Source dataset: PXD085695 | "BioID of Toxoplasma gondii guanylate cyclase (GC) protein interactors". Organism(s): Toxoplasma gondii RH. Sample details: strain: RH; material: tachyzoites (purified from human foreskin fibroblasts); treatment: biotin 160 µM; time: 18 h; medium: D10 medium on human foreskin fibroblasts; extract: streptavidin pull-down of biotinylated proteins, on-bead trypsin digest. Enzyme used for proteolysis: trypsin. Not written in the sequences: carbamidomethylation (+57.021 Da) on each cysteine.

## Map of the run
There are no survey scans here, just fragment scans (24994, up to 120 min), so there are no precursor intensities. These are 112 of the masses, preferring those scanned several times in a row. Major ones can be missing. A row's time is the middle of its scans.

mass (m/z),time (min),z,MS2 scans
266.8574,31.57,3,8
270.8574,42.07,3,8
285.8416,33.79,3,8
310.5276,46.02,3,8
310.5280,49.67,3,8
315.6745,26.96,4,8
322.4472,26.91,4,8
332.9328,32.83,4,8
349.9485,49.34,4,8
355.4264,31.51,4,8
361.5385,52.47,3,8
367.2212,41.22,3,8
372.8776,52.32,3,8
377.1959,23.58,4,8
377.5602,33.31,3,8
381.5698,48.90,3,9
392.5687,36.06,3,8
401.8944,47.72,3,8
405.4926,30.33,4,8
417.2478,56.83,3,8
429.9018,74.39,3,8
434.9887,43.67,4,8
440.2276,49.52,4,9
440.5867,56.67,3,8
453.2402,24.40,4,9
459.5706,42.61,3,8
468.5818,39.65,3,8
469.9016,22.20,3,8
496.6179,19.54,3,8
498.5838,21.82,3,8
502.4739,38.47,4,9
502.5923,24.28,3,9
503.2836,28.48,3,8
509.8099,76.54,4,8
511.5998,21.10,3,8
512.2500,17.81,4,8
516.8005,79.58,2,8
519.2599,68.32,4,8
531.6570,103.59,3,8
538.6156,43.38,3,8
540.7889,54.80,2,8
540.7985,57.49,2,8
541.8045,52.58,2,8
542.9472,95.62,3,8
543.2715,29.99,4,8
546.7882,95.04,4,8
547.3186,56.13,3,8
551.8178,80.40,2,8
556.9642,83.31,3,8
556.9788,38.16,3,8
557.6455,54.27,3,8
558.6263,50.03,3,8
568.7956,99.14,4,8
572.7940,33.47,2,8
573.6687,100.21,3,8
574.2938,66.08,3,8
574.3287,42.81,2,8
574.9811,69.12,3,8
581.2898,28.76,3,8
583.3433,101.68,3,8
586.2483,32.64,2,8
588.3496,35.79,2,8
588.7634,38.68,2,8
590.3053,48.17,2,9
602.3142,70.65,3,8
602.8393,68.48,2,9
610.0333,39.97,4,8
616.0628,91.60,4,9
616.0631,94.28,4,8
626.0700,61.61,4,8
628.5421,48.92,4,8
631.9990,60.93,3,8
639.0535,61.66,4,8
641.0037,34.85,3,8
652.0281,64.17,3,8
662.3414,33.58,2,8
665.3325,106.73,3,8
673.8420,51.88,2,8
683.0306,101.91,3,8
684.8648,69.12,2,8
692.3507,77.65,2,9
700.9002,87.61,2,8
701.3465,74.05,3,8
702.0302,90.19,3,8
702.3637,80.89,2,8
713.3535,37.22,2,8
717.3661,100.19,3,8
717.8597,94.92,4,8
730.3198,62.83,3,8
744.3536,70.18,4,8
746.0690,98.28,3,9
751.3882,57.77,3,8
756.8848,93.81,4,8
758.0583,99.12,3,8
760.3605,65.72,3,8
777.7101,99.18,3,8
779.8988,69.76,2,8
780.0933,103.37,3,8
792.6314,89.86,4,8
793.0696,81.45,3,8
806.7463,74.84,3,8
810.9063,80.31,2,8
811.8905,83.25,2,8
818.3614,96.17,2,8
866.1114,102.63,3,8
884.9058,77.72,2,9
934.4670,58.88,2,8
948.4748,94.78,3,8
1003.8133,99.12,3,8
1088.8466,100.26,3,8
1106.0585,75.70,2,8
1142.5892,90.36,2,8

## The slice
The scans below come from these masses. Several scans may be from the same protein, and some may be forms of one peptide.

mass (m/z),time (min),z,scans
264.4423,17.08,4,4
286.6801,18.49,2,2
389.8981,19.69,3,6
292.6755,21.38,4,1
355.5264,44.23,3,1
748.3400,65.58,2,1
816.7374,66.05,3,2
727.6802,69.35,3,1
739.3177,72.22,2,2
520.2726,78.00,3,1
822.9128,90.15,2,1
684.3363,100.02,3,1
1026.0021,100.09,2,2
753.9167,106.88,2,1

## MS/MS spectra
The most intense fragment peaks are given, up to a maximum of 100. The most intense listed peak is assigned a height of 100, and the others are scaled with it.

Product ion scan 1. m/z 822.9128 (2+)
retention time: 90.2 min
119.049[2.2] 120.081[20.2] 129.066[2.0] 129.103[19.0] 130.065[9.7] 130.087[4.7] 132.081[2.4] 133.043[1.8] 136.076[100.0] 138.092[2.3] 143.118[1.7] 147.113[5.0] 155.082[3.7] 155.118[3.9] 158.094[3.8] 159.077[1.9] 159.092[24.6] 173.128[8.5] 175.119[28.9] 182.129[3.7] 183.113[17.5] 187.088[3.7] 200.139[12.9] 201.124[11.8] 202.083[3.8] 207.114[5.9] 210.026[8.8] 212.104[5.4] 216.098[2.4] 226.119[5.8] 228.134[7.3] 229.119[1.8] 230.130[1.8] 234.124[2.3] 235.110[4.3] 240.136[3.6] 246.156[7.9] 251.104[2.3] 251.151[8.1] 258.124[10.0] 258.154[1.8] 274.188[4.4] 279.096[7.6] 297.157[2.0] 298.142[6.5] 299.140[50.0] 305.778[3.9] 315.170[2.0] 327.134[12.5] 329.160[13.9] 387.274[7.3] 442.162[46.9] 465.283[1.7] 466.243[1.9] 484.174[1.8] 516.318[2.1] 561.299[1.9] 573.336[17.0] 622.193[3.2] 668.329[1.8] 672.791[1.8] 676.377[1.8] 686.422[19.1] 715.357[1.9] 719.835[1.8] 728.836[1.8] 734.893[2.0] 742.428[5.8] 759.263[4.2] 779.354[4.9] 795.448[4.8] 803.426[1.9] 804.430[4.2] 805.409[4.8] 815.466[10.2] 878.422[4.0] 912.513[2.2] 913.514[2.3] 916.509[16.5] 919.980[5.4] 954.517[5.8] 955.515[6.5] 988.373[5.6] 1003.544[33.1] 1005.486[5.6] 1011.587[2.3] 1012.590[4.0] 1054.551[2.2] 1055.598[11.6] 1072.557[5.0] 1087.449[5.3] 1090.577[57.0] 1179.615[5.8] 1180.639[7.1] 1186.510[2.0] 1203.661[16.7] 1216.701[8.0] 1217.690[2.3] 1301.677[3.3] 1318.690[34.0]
Fragment matches: Imm-Y = 136.076 | y1-NH3 = 158.094 | internal LS-CO = 173.128 | y1 = 175.119 | internal LS-H2O = 183.113 | internal LS = 201.124 | internal DL = 229.119 | internal YD-CO = 251.104 | y2 = 274.188 | internal YD = 279.096 | a2 = 299.140 | b2 = 327.134 | y3 = 387.274 | b3 = 442.162 | y4 = 516.318 | y5 = 573.336 | y6 = 686.422 | y7 = 815.466 | y8 = 916.509 | y9 = 1003.544 | y10-H2O = 1072.557 | y10 = 1090.577 | y11 = 1203.661 | y12 = 1318.690
Match: YYDLSSTEIGELVR (very strong, 99%)
Source protein: Putative activating signal cointegrator 1 complex subunit 3 family 1 ASCC3L1 (BN1205_063760, A0A125YK31)

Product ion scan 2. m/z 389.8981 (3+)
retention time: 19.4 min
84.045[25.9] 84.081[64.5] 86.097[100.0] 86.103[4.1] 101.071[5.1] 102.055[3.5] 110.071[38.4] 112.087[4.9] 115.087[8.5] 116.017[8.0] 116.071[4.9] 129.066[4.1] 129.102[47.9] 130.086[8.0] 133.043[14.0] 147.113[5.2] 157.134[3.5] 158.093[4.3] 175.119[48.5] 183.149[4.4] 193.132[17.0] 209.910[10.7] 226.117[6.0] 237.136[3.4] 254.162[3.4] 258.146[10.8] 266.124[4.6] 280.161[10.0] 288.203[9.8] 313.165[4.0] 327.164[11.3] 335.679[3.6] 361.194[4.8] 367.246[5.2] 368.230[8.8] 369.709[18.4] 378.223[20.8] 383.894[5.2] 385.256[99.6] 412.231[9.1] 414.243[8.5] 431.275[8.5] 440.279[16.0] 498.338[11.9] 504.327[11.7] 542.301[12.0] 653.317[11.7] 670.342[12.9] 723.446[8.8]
Fragment matches: Imm-Q-NH3 = 84.045 | Imm-K-NH3 = 84.081 | Imm-L/I = 86.097 | Imm-Q = 101.071 | Imm-R-NH3 = 112.087 | a1 = 133.043 | y1-NH3 = 158.093 | y1 = 175.119 | y3^2 = 193.132 | internal PQ = 226.117 | internal RP = 254.162 | y2 = 288.203 | b5-NH3^2 = 327.164 | b5^2 = 335.679 | y3-H2O = 367.246 | y3-NH3 = 368.230 | prec-H2O^3 = 383.894 | y3 = 385.256 | y7^2 = 440.279 | y4 = 498.338 | y8^2 = 504.327 | b5-NH3 = 653.317 | b5 = 670.342 | y6 = 723.446
Match: CKRPQIPLR (very strong, 99%)
Source protein: Glutathione s-transferase, n-terminal domain containing protein (BN1205_107480, B9PZA9)

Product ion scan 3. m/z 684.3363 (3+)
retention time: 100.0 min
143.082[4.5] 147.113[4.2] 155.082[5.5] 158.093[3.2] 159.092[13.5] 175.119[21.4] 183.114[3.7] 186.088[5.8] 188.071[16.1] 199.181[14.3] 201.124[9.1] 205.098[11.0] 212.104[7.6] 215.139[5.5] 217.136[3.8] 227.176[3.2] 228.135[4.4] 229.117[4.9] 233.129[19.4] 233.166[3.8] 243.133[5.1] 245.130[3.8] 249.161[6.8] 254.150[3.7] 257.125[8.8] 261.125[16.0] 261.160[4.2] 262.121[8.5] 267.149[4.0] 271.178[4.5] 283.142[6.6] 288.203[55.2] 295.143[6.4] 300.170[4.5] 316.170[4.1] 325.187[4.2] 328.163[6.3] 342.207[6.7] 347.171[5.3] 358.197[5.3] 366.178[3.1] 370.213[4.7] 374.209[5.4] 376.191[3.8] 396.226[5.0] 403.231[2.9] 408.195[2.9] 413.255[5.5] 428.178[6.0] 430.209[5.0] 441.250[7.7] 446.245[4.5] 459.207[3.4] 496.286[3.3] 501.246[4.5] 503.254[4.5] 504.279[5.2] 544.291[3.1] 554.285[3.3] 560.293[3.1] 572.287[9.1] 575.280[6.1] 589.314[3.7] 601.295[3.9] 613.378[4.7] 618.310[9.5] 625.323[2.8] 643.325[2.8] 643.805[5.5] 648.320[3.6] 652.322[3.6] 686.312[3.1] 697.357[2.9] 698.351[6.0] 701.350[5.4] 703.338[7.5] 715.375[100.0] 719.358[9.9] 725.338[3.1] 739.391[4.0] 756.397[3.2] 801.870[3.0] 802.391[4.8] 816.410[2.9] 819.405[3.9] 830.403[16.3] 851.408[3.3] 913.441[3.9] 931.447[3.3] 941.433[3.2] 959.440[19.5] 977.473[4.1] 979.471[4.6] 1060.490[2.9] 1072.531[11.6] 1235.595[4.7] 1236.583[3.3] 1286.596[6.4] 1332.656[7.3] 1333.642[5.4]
Fragment matches: b2 = 143.082 | y1-NH3 = 158.093 | y1 = 175.119 | internal AGG = 186.088 | internal DI-CO = 201.124 | internal PN = 212.104 | internal LE-CO = 215.139 | internal FP-CO = 217.136 | internal DI = 229.117 | internal PY-CO = 233.129 | internal LE = 243.133 | internal FP = 245.130 | b4 = 257.125 | internal PY = 261.125 | y2-NH3 = 271.178 | y2 = 288.203 | a5 = 300.170 | internal ALM = 316.170 | b5 = 328.163 | internal PYL = 374.209 | y3 = 403.231 | internal FPY = 408.195 | internal DPNT = 428.178 | b6 = 441.250 | internal PYLE = 503.254 | y4 = 504.279 | a7 = 544.291 | b7 = 572.287 | y5-NH3 = 601.295 | y6-H2O = 697.357 | y6-NH3 = 698.351 | b8-H2O = 701.350 | y6 = 715.375 | b8 = 719.358 | b9 = 816.410 | y7 = 830.403 | y8-H2O = 941.433 | y8 = 959.440 | b10 = 979.471 | y9 = 1072.531 | y10 = 1235.595 | y11 = 1332.656
Match: AAGGALMFPYLEDPNTDIR (very strong, 99%)
Source protein: Glutathione s-transferase, n-terminal domain containing protein (BN1205_107480, B9PZA9)

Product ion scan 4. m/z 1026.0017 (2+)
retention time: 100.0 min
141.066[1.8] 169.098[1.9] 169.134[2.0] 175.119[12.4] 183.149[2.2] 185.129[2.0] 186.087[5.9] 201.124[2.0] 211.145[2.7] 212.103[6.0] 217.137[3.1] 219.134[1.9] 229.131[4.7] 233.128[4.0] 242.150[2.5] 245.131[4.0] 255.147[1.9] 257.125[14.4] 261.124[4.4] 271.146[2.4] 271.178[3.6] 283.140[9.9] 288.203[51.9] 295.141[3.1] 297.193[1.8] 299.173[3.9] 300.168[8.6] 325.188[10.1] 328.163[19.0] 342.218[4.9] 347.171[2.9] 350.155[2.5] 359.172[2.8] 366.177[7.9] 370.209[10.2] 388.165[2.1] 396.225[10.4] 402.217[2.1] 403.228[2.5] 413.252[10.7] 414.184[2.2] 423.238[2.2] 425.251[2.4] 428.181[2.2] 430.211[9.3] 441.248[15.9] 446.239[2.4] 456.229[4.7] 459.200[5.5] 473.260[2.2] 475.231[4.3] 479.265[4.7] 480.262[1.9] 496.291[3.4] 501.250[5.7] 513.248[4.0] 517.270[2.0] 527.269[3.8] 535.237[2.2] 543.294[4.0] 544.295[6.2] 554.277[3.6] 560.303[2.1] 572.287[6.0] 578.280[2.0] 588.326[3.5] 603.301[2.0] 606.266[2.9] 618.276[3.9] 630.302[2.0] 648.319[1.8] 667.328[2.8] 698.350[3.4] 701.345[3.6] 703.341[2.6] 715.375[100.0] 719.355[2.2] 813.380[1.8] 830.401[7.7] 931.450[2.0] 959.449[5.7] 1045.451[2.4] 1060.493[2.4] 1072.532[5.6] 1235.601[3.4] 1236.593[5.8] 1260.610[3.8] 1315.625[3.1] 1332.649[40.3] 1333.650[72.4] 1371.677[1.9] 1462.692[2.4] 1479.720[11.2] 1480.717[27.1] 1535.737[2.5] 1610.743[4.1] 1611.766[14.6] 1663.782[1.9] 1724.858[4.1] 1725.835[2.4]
Same neutral mass as scan 3, in a different charge state and at about the same time. The peaks in common include scan 3's y2, y3, y6, y7, y8, y9, y10 and y11.
Fragment matches: y1 = 175.119 | internal AL = 185.129 | internal AGG = 186.087 | internal PN = 212.103 | internal LM-CO = 217.137 | a4 = 229.131 | internal PY-CO = 233.128 | internal GAL = 242.150 | internal LM = 245.131 | b4 = 257.125 | internal PY = 261.124 | y2-NH3 = 271.178 | y2 = 288.203 | internal GGAL = 299.173 | a5 = 300.168 | b5 = 328.163 | y3 = 403.228 | a6 = 413.252 | b6-H2O = 423.238 | internal DPNT = 428.181 | b6 = 441.248 | a7 = 544.295 | b7-H2O = 554.277 | b7 = 572.287 | internal PYLED = 618.276 | y6-NH3 = 698.350 | b8-H2O = 701.345 | y6 = 715.375 | b8 = 719.355 | y7-NH3 = 813.380 | y7 = 830.401 | y8 = 959.449 | y9 = 1072.532 | y10 = 1235.601 | y11-NH3 = 1315.625 | y11 = 1332.649 | y12-NH3 = 1462.692 | y12 = 1479.720 | y13 = 1610.743
Match: AAGGALMFPYLEDPNTDIR (very strong, 99%)
Source protein: Glutathione s-transferase, n-terminal domain containing protein (BN1205_107480, B9PZA9)

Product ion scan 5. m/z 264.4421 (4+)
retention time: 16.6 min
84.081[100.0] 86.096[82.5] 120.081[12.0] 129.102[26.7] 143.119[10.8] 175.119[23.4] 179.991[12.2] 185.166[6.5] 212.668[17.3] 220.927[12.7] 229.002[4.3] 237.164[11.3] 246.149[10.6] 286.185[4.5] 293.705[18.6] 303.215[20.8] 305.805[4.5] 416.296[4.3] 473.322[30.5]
Fragment matches: no assignments
Match: no confident match

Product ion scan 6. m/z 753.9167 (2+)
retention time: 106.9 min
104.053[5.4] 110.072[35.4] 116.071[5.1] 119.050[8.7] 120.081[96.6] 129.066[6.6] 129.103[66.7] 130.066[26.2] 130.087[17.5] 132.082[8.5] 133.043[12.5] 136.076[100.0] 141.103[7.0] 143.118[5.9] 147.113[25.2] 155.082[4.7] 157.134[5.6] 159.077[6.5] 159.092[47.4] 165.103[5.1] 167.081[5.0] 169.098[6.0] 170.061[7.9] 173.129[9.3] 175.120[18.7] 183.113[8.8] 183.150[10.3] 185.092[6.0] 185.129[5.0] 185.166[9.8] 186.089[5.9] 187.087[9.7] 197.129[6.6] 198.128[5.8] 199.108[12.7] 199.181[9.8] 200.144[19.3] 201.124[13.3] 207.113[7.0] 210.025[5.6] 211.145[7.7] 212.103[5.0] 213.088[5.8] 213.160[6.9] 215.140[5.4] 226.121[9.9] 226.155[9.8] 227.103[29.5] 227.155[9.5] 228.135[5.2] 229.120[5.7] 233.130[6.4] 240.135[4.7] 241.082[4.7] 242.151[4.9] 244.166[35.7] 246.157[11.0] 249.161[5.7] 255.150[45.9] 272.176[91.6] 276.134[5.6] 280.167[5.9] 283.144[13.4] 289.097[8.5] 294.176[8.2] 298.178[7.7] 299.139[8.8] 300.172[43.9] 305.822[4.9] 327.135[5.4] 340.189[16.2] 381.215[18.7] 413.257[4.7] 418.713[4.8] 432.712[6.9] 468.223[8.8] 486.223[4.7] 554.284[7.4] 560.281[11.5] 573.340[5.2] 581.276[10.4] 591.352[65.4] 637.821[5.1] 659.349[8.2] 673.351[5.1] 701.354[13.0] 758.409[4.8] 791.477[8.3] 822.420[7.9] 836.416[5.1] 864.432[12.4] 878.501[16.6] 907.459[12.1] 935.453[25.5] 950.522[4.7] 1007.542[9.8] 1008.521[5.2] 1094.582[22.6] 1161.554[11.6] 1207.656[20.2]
Fragment matches: Imm-F = 120.081 | y1-H2O = 129.103 | y1-NH3 = 130.087 | y1 = 147.113 | Imm-W = 159.092 | a2 = 272.176 | internal SLP-H2O = 280.167 | internal SLP = 298.178 | b2 = 300.172 | y3 = 381.215 | b3 = 413.257 | y5-H2O = 573.340 | y5 = 591.352 | y7 = 791.477 | y8 = 878.501 | y9 = 1007.542 | y10 = 1094.582 | y11 = 1207.656
Match: WLLSESSLPISFK (very strong, 99%)
Source protein: Putative activating signal cointegrator 1 complex subunit 3 family 1 ASCC3L1 (BN1205_063760, A0A125YK31)

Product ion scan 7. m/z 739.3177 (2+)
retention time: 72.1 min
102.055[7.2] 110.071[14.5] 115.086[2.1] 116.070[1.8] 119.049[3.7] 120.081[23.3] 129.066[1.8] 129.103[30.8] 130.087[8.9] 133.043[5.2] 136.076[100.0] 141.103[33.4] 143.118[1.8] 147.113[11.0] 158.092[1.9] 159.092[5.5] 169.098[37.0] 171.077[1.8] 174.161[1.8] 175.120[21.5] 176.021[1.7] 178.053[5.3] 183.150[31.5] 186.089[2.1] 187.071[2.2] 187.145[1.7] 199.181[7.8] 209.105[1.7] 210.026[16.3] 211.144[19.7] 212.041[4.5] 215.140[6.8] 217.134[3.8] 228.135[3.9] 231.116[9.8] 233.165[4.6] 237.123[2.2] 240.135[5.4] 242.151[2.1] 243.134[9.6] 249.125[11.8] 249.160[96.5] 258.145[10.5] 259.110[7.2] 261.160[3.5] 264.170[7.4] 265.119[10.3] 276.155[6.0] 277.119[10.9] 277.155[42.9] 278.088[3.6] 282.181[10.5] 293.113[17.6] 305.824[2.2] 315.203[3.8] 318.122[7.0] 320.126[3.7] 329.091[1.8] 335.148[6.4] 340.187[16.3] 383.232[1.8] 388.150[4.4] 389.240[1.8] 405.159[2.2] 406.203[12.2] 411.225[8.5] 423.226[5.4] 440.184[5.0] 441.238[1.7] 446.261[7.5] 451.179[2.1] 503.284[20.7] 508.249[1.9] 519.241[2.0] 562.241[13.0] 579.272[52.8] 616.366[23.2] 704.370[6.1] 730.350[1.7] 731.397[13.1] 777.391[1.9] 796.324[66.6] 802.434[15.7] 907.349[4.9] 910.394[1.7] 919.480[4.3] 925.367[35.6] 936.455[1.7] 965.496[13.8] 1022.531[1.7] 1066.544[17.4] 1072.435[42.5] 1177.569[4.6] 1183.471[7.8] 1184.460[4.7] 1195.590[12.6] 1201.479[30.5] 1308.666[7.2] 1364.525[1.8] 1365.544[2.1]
Fragment matches: Imm-E = 102.055 | Imm-F = 120.081 | Imm-C(cam) = 133.043 | Imm-Y = 136.076 | y1-NH3 = 158.092 | y1 = 175.120 | internal EG = 187.071 | internal EF-CO = 249.125 | a2 = 249.160 | internal EF-H2O = 259.110 | internal YE-CO = 265.119 | internal EF = 277.119 | b2 = 277.155 | internal YE = 293.113 | y2-NH3 = 318.122 | y2 = 335.148 | internal CPF = 405.159 | b3 = 406.203 | internal YEF = 440.184 | y4-NH3 = 562.241 | y4 = 579.272 | y6 = 796.324 | y7-H2O = 907.349 | y7 = 925.367 | y8 = 1072.435 | y9-H2O = 1183.471 | y9-NH3 = 1184.460 | y9 = 1201.479
Match: LYEFEGCPFCR (very strong, 99%)
Source protein: Glutathione s-transferase, n-terminal domain containing protein (BN1205_107480, B9PZA9)

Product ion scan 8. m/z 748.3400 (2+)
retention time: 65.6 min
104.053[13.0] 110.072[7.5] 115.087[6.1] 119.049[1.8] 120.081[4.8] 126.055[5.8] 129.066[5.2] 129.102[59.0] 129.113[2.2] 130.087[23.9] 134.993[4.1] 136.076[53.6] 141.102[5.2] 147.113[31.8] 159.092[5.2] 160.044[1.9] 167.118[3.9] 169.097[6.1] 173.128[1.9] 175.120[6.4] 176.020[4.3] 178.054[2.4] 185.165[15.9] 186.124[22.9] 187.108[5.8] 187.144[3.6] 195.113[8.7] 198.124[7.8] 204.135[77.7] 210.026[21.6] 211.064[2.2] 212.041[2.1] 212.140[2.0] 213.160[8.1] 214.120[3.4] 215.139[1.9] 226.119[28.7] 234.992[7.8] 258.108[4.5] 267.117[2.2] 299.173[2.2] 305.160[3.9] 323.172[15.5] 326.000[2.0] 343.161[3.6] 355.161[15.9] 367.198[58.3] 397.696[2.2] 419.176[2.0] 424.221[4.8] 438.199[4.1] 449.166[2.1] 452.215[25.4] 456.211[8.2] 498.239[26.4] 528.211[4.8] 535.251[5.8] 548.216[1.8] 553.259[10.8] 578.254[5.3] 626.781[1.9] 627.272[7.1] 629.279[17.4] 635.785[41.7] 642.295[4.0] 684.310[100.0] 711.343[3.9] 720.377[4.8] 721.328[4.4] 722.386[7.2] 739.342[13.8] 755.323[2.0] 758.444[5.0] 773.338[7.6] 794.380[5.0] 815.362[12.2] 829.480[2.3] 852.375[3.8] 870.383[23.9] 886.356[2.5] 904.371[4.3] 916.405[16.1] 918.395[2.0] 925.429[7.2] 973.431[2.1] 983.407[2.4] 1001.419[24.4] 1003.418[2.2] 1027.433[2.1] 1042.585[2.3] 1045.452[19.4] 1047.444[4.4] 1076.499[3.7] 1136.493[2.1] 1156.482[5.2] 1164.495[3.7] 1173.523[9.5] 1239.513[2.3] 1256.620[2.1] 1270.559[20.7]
Fragment matches: Imm-M = 104.053 | b2 = 129.066 | y1-H2O = 129.102 | y1-NH3 = 130.087 | Imm-Y = 136.076 | internal AP-CO = 141.102 | y1 = 147.113 | Imm-W = 159.092 | internal PP-CO = 167.118 | internal AP = 169.097 | y2-H2O = 186.124 | y2-NH3 = 187.108 | internal PP = 195.113 | a3 = 198.124 | y2 = 204.135 | b3 = 226.119 | internal QE = 258.108 | b4-H2O = 305.160 | b4 = 323.172 | internal PQE = 355.161 | y3 = 367.198 | internal TWM = 419.176 | internal WMM = 449.166 | internal PPQE = 452.215 | internal PQET = 456.211 | y4 = 498.239 | internal ETWM = 548.216 | internal PPQET = 553.259 | y9-H2O^2 = 578.254 | y10-H2O^2 = 626.781 | y10-NH3^2 = 627.272 | y5 = 629.279 | y10^2 = 635.785 | y11^2 = 684.310 | prec-H2O^2 = 739.342 | y6 = 815.362 | y7 = 916.405 | y8-H2O = 1027.433 | y8 = 1045.452 | y9-NH3 = 1156.482 | y10 = 1270.559
Match: GAPPQETWMMYGK (very strong, 99%)
Source protein: Glutathione s-transferase, n-terminal domain containing protein (BN1205_107480, B9PZA9)

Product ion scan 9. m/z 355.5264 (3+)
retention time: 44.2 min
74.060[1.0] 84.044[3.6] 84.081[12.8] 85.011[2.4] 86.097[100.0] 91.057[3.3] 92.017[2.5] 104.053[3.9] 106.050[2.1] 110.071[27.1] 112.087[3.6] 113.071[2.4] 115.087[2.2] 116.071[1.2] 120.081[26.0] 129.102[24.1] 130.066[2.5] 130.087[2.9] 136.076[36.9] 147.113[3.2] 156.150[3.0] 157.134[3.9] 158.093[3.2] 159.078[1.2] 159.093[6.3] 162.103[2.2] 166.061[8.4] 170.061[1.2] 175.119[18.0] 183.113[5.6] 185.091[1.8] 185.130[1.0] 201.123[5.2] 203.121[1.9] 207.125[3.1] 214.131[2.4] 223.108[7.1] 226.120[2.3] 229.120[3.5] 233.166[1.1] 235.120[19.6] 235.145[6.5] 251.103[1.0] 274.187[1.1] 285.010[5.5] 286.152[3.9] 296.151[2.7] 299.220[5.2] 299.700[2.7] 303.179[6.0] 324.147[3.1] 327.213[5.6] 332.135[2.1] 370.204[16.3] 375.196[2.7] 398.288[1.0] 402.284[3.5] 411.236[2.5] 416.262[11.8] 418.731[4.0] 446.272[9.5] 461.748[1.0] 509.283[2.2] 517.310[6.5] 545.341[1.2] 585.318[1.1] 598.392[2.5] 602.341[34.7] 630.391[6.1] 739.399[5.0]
Fragment matches: Imm-Q-NH3 = 84.044 | Imm-L/I = 86.097 | Imm-H = 110.071 | Imm-R-NH3 = 112.087 | y1-NH3 = 158.093 | Imm-W = 159.093 | y1 = 175.119 | a2 = 201.123 | internal PH-CO = 207.125 | b2 = 229.120 | internal PH = 235.120 | y2-NH3 = 286.152 | internal HW-CO = 296.151 | y2 = 303.179 | internal HW = 324.147 | y5^2 = 370.204 | y3 = 416.262 | y6^2 = 418.731 | y4-NH3 = 585.318 | y4 = 602.341 | y5 = 739.399
Match: IDPHWLQR (very strong, 99%)
Source protein: Putative activating signal cointegrator 1 complex subunit 3 family 1 ASCC3L1 (BN1205_063760, A0A125YK31)

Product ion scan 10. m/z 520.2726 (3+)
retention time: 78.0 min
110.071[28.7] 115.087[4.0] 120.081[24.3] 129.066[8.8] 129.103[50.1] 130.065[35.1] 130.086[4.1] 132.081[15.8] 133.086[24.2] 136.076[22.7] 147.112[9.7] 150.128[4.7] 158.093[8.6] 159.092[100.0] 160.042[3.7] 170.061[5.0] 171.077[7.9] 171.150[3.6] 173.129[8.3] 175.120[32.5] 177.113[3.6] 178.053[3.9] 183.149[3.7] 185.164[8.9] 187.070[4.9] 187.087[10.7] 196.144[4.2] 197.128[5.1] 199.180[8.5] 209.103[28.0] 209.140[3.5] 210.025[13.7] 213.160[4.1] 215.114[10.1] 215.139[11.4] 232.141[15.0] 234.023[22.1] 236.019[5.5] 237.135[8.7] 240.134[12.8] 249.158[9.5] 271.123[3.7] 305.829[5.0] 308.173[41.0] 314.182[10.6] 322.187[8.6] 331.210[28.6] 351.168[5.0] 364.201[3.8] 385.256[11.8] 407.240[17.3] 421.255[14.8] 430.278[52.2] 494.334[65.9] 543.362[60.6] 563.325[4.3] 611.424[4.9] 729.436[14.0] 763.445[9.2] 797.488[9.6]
Fragment matches: y1-NH3 = 158.093 | Imm-W = 159.092 | y1 = 175.120 | y2-NH3 = 215.114 | y2 = 232.141 | b2-H2O = 240.134 | y3-NH3 = 314.182 | y3 = 331.210 | y4 = 430.278 | y5 = 543.362 | y6 = 729.436
Match: EKEEQWWLVVGR (very strong, 98%)
Source protein: Putative activating signal cointegrator 1 complex subunit 3 family 1 ASCC3L1 (BN1205_063760, A0A125YK31)

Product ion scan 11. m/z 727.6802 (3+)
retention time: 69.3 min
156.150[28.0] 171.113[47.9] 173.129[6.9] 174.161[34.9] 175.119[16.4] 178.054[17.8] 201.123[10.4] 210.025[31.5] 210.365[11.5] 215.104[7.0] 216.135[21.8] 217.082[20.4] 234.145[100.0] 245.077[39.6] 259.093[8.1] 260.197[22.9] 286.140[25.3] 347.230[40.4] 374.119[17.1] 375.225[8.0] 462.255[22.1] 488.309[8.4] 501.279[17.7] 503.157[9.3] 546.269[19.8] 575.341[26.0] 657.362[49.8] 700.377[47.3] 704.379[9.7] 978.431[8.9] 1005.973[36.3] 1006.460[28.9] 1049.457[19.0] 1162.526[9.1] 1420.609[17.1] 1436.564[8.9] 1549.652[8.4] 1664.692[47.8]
Fragment matches: b2 = 171.113 | y2-H2O = 216.135 | y2 = 234.145 | b3 = 286.140 | y3 = 347.230 | internal DEE = 374.119 | y4 = 462.255 | y5 = 575.341 | y6 = 704.379 | y17^2 = 1005.973
Match: AVDEEELADRDAYELDISK (strong, 90%)
Source protein: Putative activating signal cointegrator 1 complex subunit 3 family 1 ASCC3L1 (BN1205_063760, A0A125YK31)

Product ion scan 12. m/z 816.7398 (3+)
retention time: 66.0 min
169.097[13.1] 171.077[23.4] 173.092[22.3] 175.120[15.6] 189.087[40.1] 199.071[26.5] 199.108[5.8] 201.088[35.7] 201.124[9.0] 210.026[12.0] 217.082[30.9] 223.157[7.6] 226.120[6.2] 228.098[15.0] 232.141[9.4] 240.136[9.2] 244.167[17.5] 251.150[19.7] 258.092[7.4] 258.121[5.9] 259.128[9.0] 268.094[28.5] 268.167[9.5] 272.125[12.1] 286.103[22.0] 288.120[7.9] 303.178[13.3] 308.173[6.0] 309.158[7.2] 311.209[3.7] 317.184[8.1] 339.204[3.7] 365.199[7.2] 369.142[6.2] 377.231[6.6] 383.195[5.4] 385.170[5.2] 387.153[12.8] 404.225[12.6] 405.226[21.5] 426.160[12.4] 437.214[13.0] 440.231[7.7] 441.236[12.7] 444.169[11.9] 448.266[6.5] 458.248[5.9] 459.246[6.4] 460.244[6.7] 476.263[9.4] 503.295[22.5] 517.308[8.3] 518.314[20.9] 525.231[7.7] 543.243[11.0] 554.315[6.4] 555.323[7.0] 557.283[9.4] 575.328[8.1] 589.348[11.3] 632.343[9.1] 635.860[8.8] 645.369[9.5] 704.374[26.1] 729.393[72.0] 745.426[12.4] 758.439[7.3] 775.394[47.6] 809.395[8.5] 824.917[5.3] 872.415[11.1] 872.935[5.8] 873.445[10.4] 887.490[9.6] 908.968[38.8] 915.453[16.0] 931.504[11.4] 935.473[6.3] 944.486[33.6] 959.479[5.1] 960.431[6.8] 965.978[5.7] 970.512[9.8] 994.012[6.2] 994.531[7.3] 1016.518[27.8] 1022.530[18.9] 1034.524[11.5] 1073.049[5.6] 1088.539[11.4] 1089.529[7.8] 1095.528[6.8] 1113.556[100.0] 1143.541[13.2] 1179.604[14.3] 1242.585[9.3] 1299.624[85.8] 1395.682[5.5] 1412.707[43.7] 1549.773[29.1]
Fragment matches: internal AP = 169.097 | y1 = 175.120 | a2 = 189.087 | b2-H2O = 199.071 | internal PT = 199.108 | internal SL = 201.124 | b2 = 217.082 | internal HL-CO = 223.157 | y2 = 232.141 | internal APA = 240.136 | internal HL = 251.150 | internal VAP = 268.167 | b3-H2O = 286.103 | internal TGE = 288.120 | y3 = 303.178 | internal AVH = 308.173 | internal VAPA = 339.204 | y7^2 = 365.199 | internal GEPT = 385.170 | b4-H2O = 387.153 | internal PAVH = 405.226 | internal HLGE = 437.214 | b5-H2O = 444.169 | y5 = 503.295 | internal PAVHL = 518.314 | b6-H2O = 543.243 | y11^2 = 557.283 | internal PAVHLG = 575.328 | y6 = 632.343 | y7 = 729.393 | y15^2 = 775.394 | y16^2 = 824.917 | y18^2 = 908.968 | y9 = 915.453 | y19-H2O^2 = 935.473 | y19^2 = 944.486 | y20^2 = 994.012 | y10 = 1016.518 | y21^2 = 1022.530 | y22^2 = 1073.049 | y11 = 1113.556 | y12 = 1242.585 | y13 = 1299.624 | y14-NH3 = 1395.682 | y14 = 1412.707 | y15 = 1549.773
Match: DTSTGVAPAVHLGEPTGEPESLAGR (very strong, 99%)
Source protein: Putative activating signal cointegrator 1 complex subunit 3 family 1 ASCC3L1 (BN1205_063760, A0A125YK31)

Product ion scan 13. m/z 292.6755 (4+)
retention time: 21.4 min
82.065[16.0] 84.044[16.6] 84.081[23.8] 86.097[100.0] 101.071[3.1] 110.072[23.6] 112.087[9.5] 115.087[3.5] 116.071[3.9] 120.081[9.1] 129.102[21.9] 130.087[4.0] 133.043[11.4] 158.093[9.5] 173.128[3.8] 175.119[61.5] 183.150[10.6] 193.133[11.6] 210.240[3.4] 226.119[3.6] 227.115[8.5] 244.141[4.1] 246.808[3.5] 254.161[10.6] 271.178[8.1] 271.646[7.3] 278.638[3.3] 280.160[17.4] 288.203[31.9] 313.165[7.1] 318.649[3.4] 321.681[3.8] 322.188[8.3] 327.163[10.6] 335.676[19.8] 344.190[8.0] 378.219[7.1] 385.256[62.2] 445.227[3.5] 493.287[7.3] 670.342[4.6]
Same neutral mass as scan 2, at another charge, but 2 min later. Shared peaks include scan 2's b5, b5^2, y1, y2, y3 and y3^2.
Fragment matches: Imm-Q-NH3 = 84.044 | Imm-K-NH3 = 84.081 | Imm-L/I = 86.097 | Imm-Q = 101.071 | Imm-R-NH3 = 112.087 | a1 = 133.043 | y1-NH3 = 158.093 | y1 = 175.119 | y3^2 = 193.133 | internal PQ = 226.119 | internal RP = 254.161 | y2-NH3 = 271.178 | b4^2 = 271.646 | y2 = 288.203 | b5-NH3^2 = 327.163 | b5^2 = 335.676 | y3 = 385.256 | b3 = 445.227 | b5 = 670.342
Match: CKRPQIPLR (very strong, 99%)
Source protein: Glutathione s-transferase, n-terminal domain containing protein (BN1205_107480, B9PZA9)

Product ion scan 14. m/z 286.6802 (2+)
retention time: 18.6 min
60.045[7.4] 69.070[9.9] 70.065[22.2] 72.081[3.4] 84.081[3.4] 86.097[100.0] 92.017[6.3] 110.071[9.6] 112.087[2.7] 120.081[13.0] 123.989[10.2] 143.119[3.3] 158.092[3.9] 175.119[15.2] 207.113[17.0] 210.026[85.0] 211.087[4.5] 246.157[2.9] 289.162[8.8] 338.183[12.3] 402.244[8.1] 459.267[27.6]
Fragment matches: no assignments
Match: no confident match

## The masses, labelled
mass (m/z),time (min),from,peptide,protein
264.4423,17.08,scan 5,unknown,-
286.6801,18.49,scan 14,unknown,-
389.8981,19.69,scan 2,CKRPQIPLR,"Glutathione s-transferase, n-terminal domain containing protein (B9PZA9)"
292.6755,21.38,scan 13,CKRPQIPLR,"Glutathione s-transferase, n-terminal domain containing protein (B9PZA9)"
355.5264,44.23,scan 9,IDPHWLQR,Putative activating signal cointegrator 1 complex subunit 3 family 1 ASCC3L1 (A0A125YK31)
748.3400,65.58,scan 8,GAPPQETWMMYGK,"Glutathione s-transferase, n-terminal domain containing protein (B9PZA9)"
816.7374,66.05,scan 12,DTSTGVAPAVHLGEPTGEPESLAGR,Putative activating signal cointegrator 1 complex subunit 3 family 1 ASCC3L1 (A0A125YK31)
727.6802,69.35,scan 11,AVDEEELADRDAYELDISK,Putative activating signal cointegrator 1 complex subunit 3 family 1 ASCC3L1 (A0A125YK31)
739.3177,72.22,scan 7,LYEFEGCPFCR,"Glutathione s-transferase, n-terminal domain containing protein (B9PZA9)"
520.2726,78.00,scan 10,EKEEQWWLVVGR,Putative activating signal cointegrator 1 complex subunit 3 family 1 ASCC3L1 (A0A125YK31)
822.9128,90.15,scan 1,YYDLSSTEIGELVR,Putative activating signal cointegrator 1 complex subunit 3 family 1 ASCC3L1 (A0A125YK31)
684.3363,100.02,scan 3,AAGGALMFPYLEDPNTDIR,"Glutathione s-transferase, n-terminal domain containing protein (B9PZA9)"
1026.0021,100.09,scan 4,AAGGALMFPYLEDPNTDIR,"Glutathione s-transferase, n-terminal domain containing protein (B9PZA9)"
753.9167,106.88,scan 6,WLLSESSLPISFK,Putative activating signal cointegrator 1 complex subunit 3 family 1 ASCC3L1 (A0A125YK31)

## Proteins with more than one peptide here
- Scans 1, 6, 9, 10, 11 and 12: 6 peptides of Putative activating signal cointegrator 1 complex subunit 3 family 1 ASCC3L1 (BN1205_063760, A0A125YK31). These scans cover residues 24-48, 247-273, 1207-1220, 1329-1341 and 2136-2147 of its 2207 residues.
- Scans 2, 3, 4, 7, 8 and 13: 4 peptides of Glutathione s-transferase, n-terminal domain containing protein (BN1205_107480, B9PZA9). These scans cover residues 79-98, 138-156 and 316-328 of its 333 residues.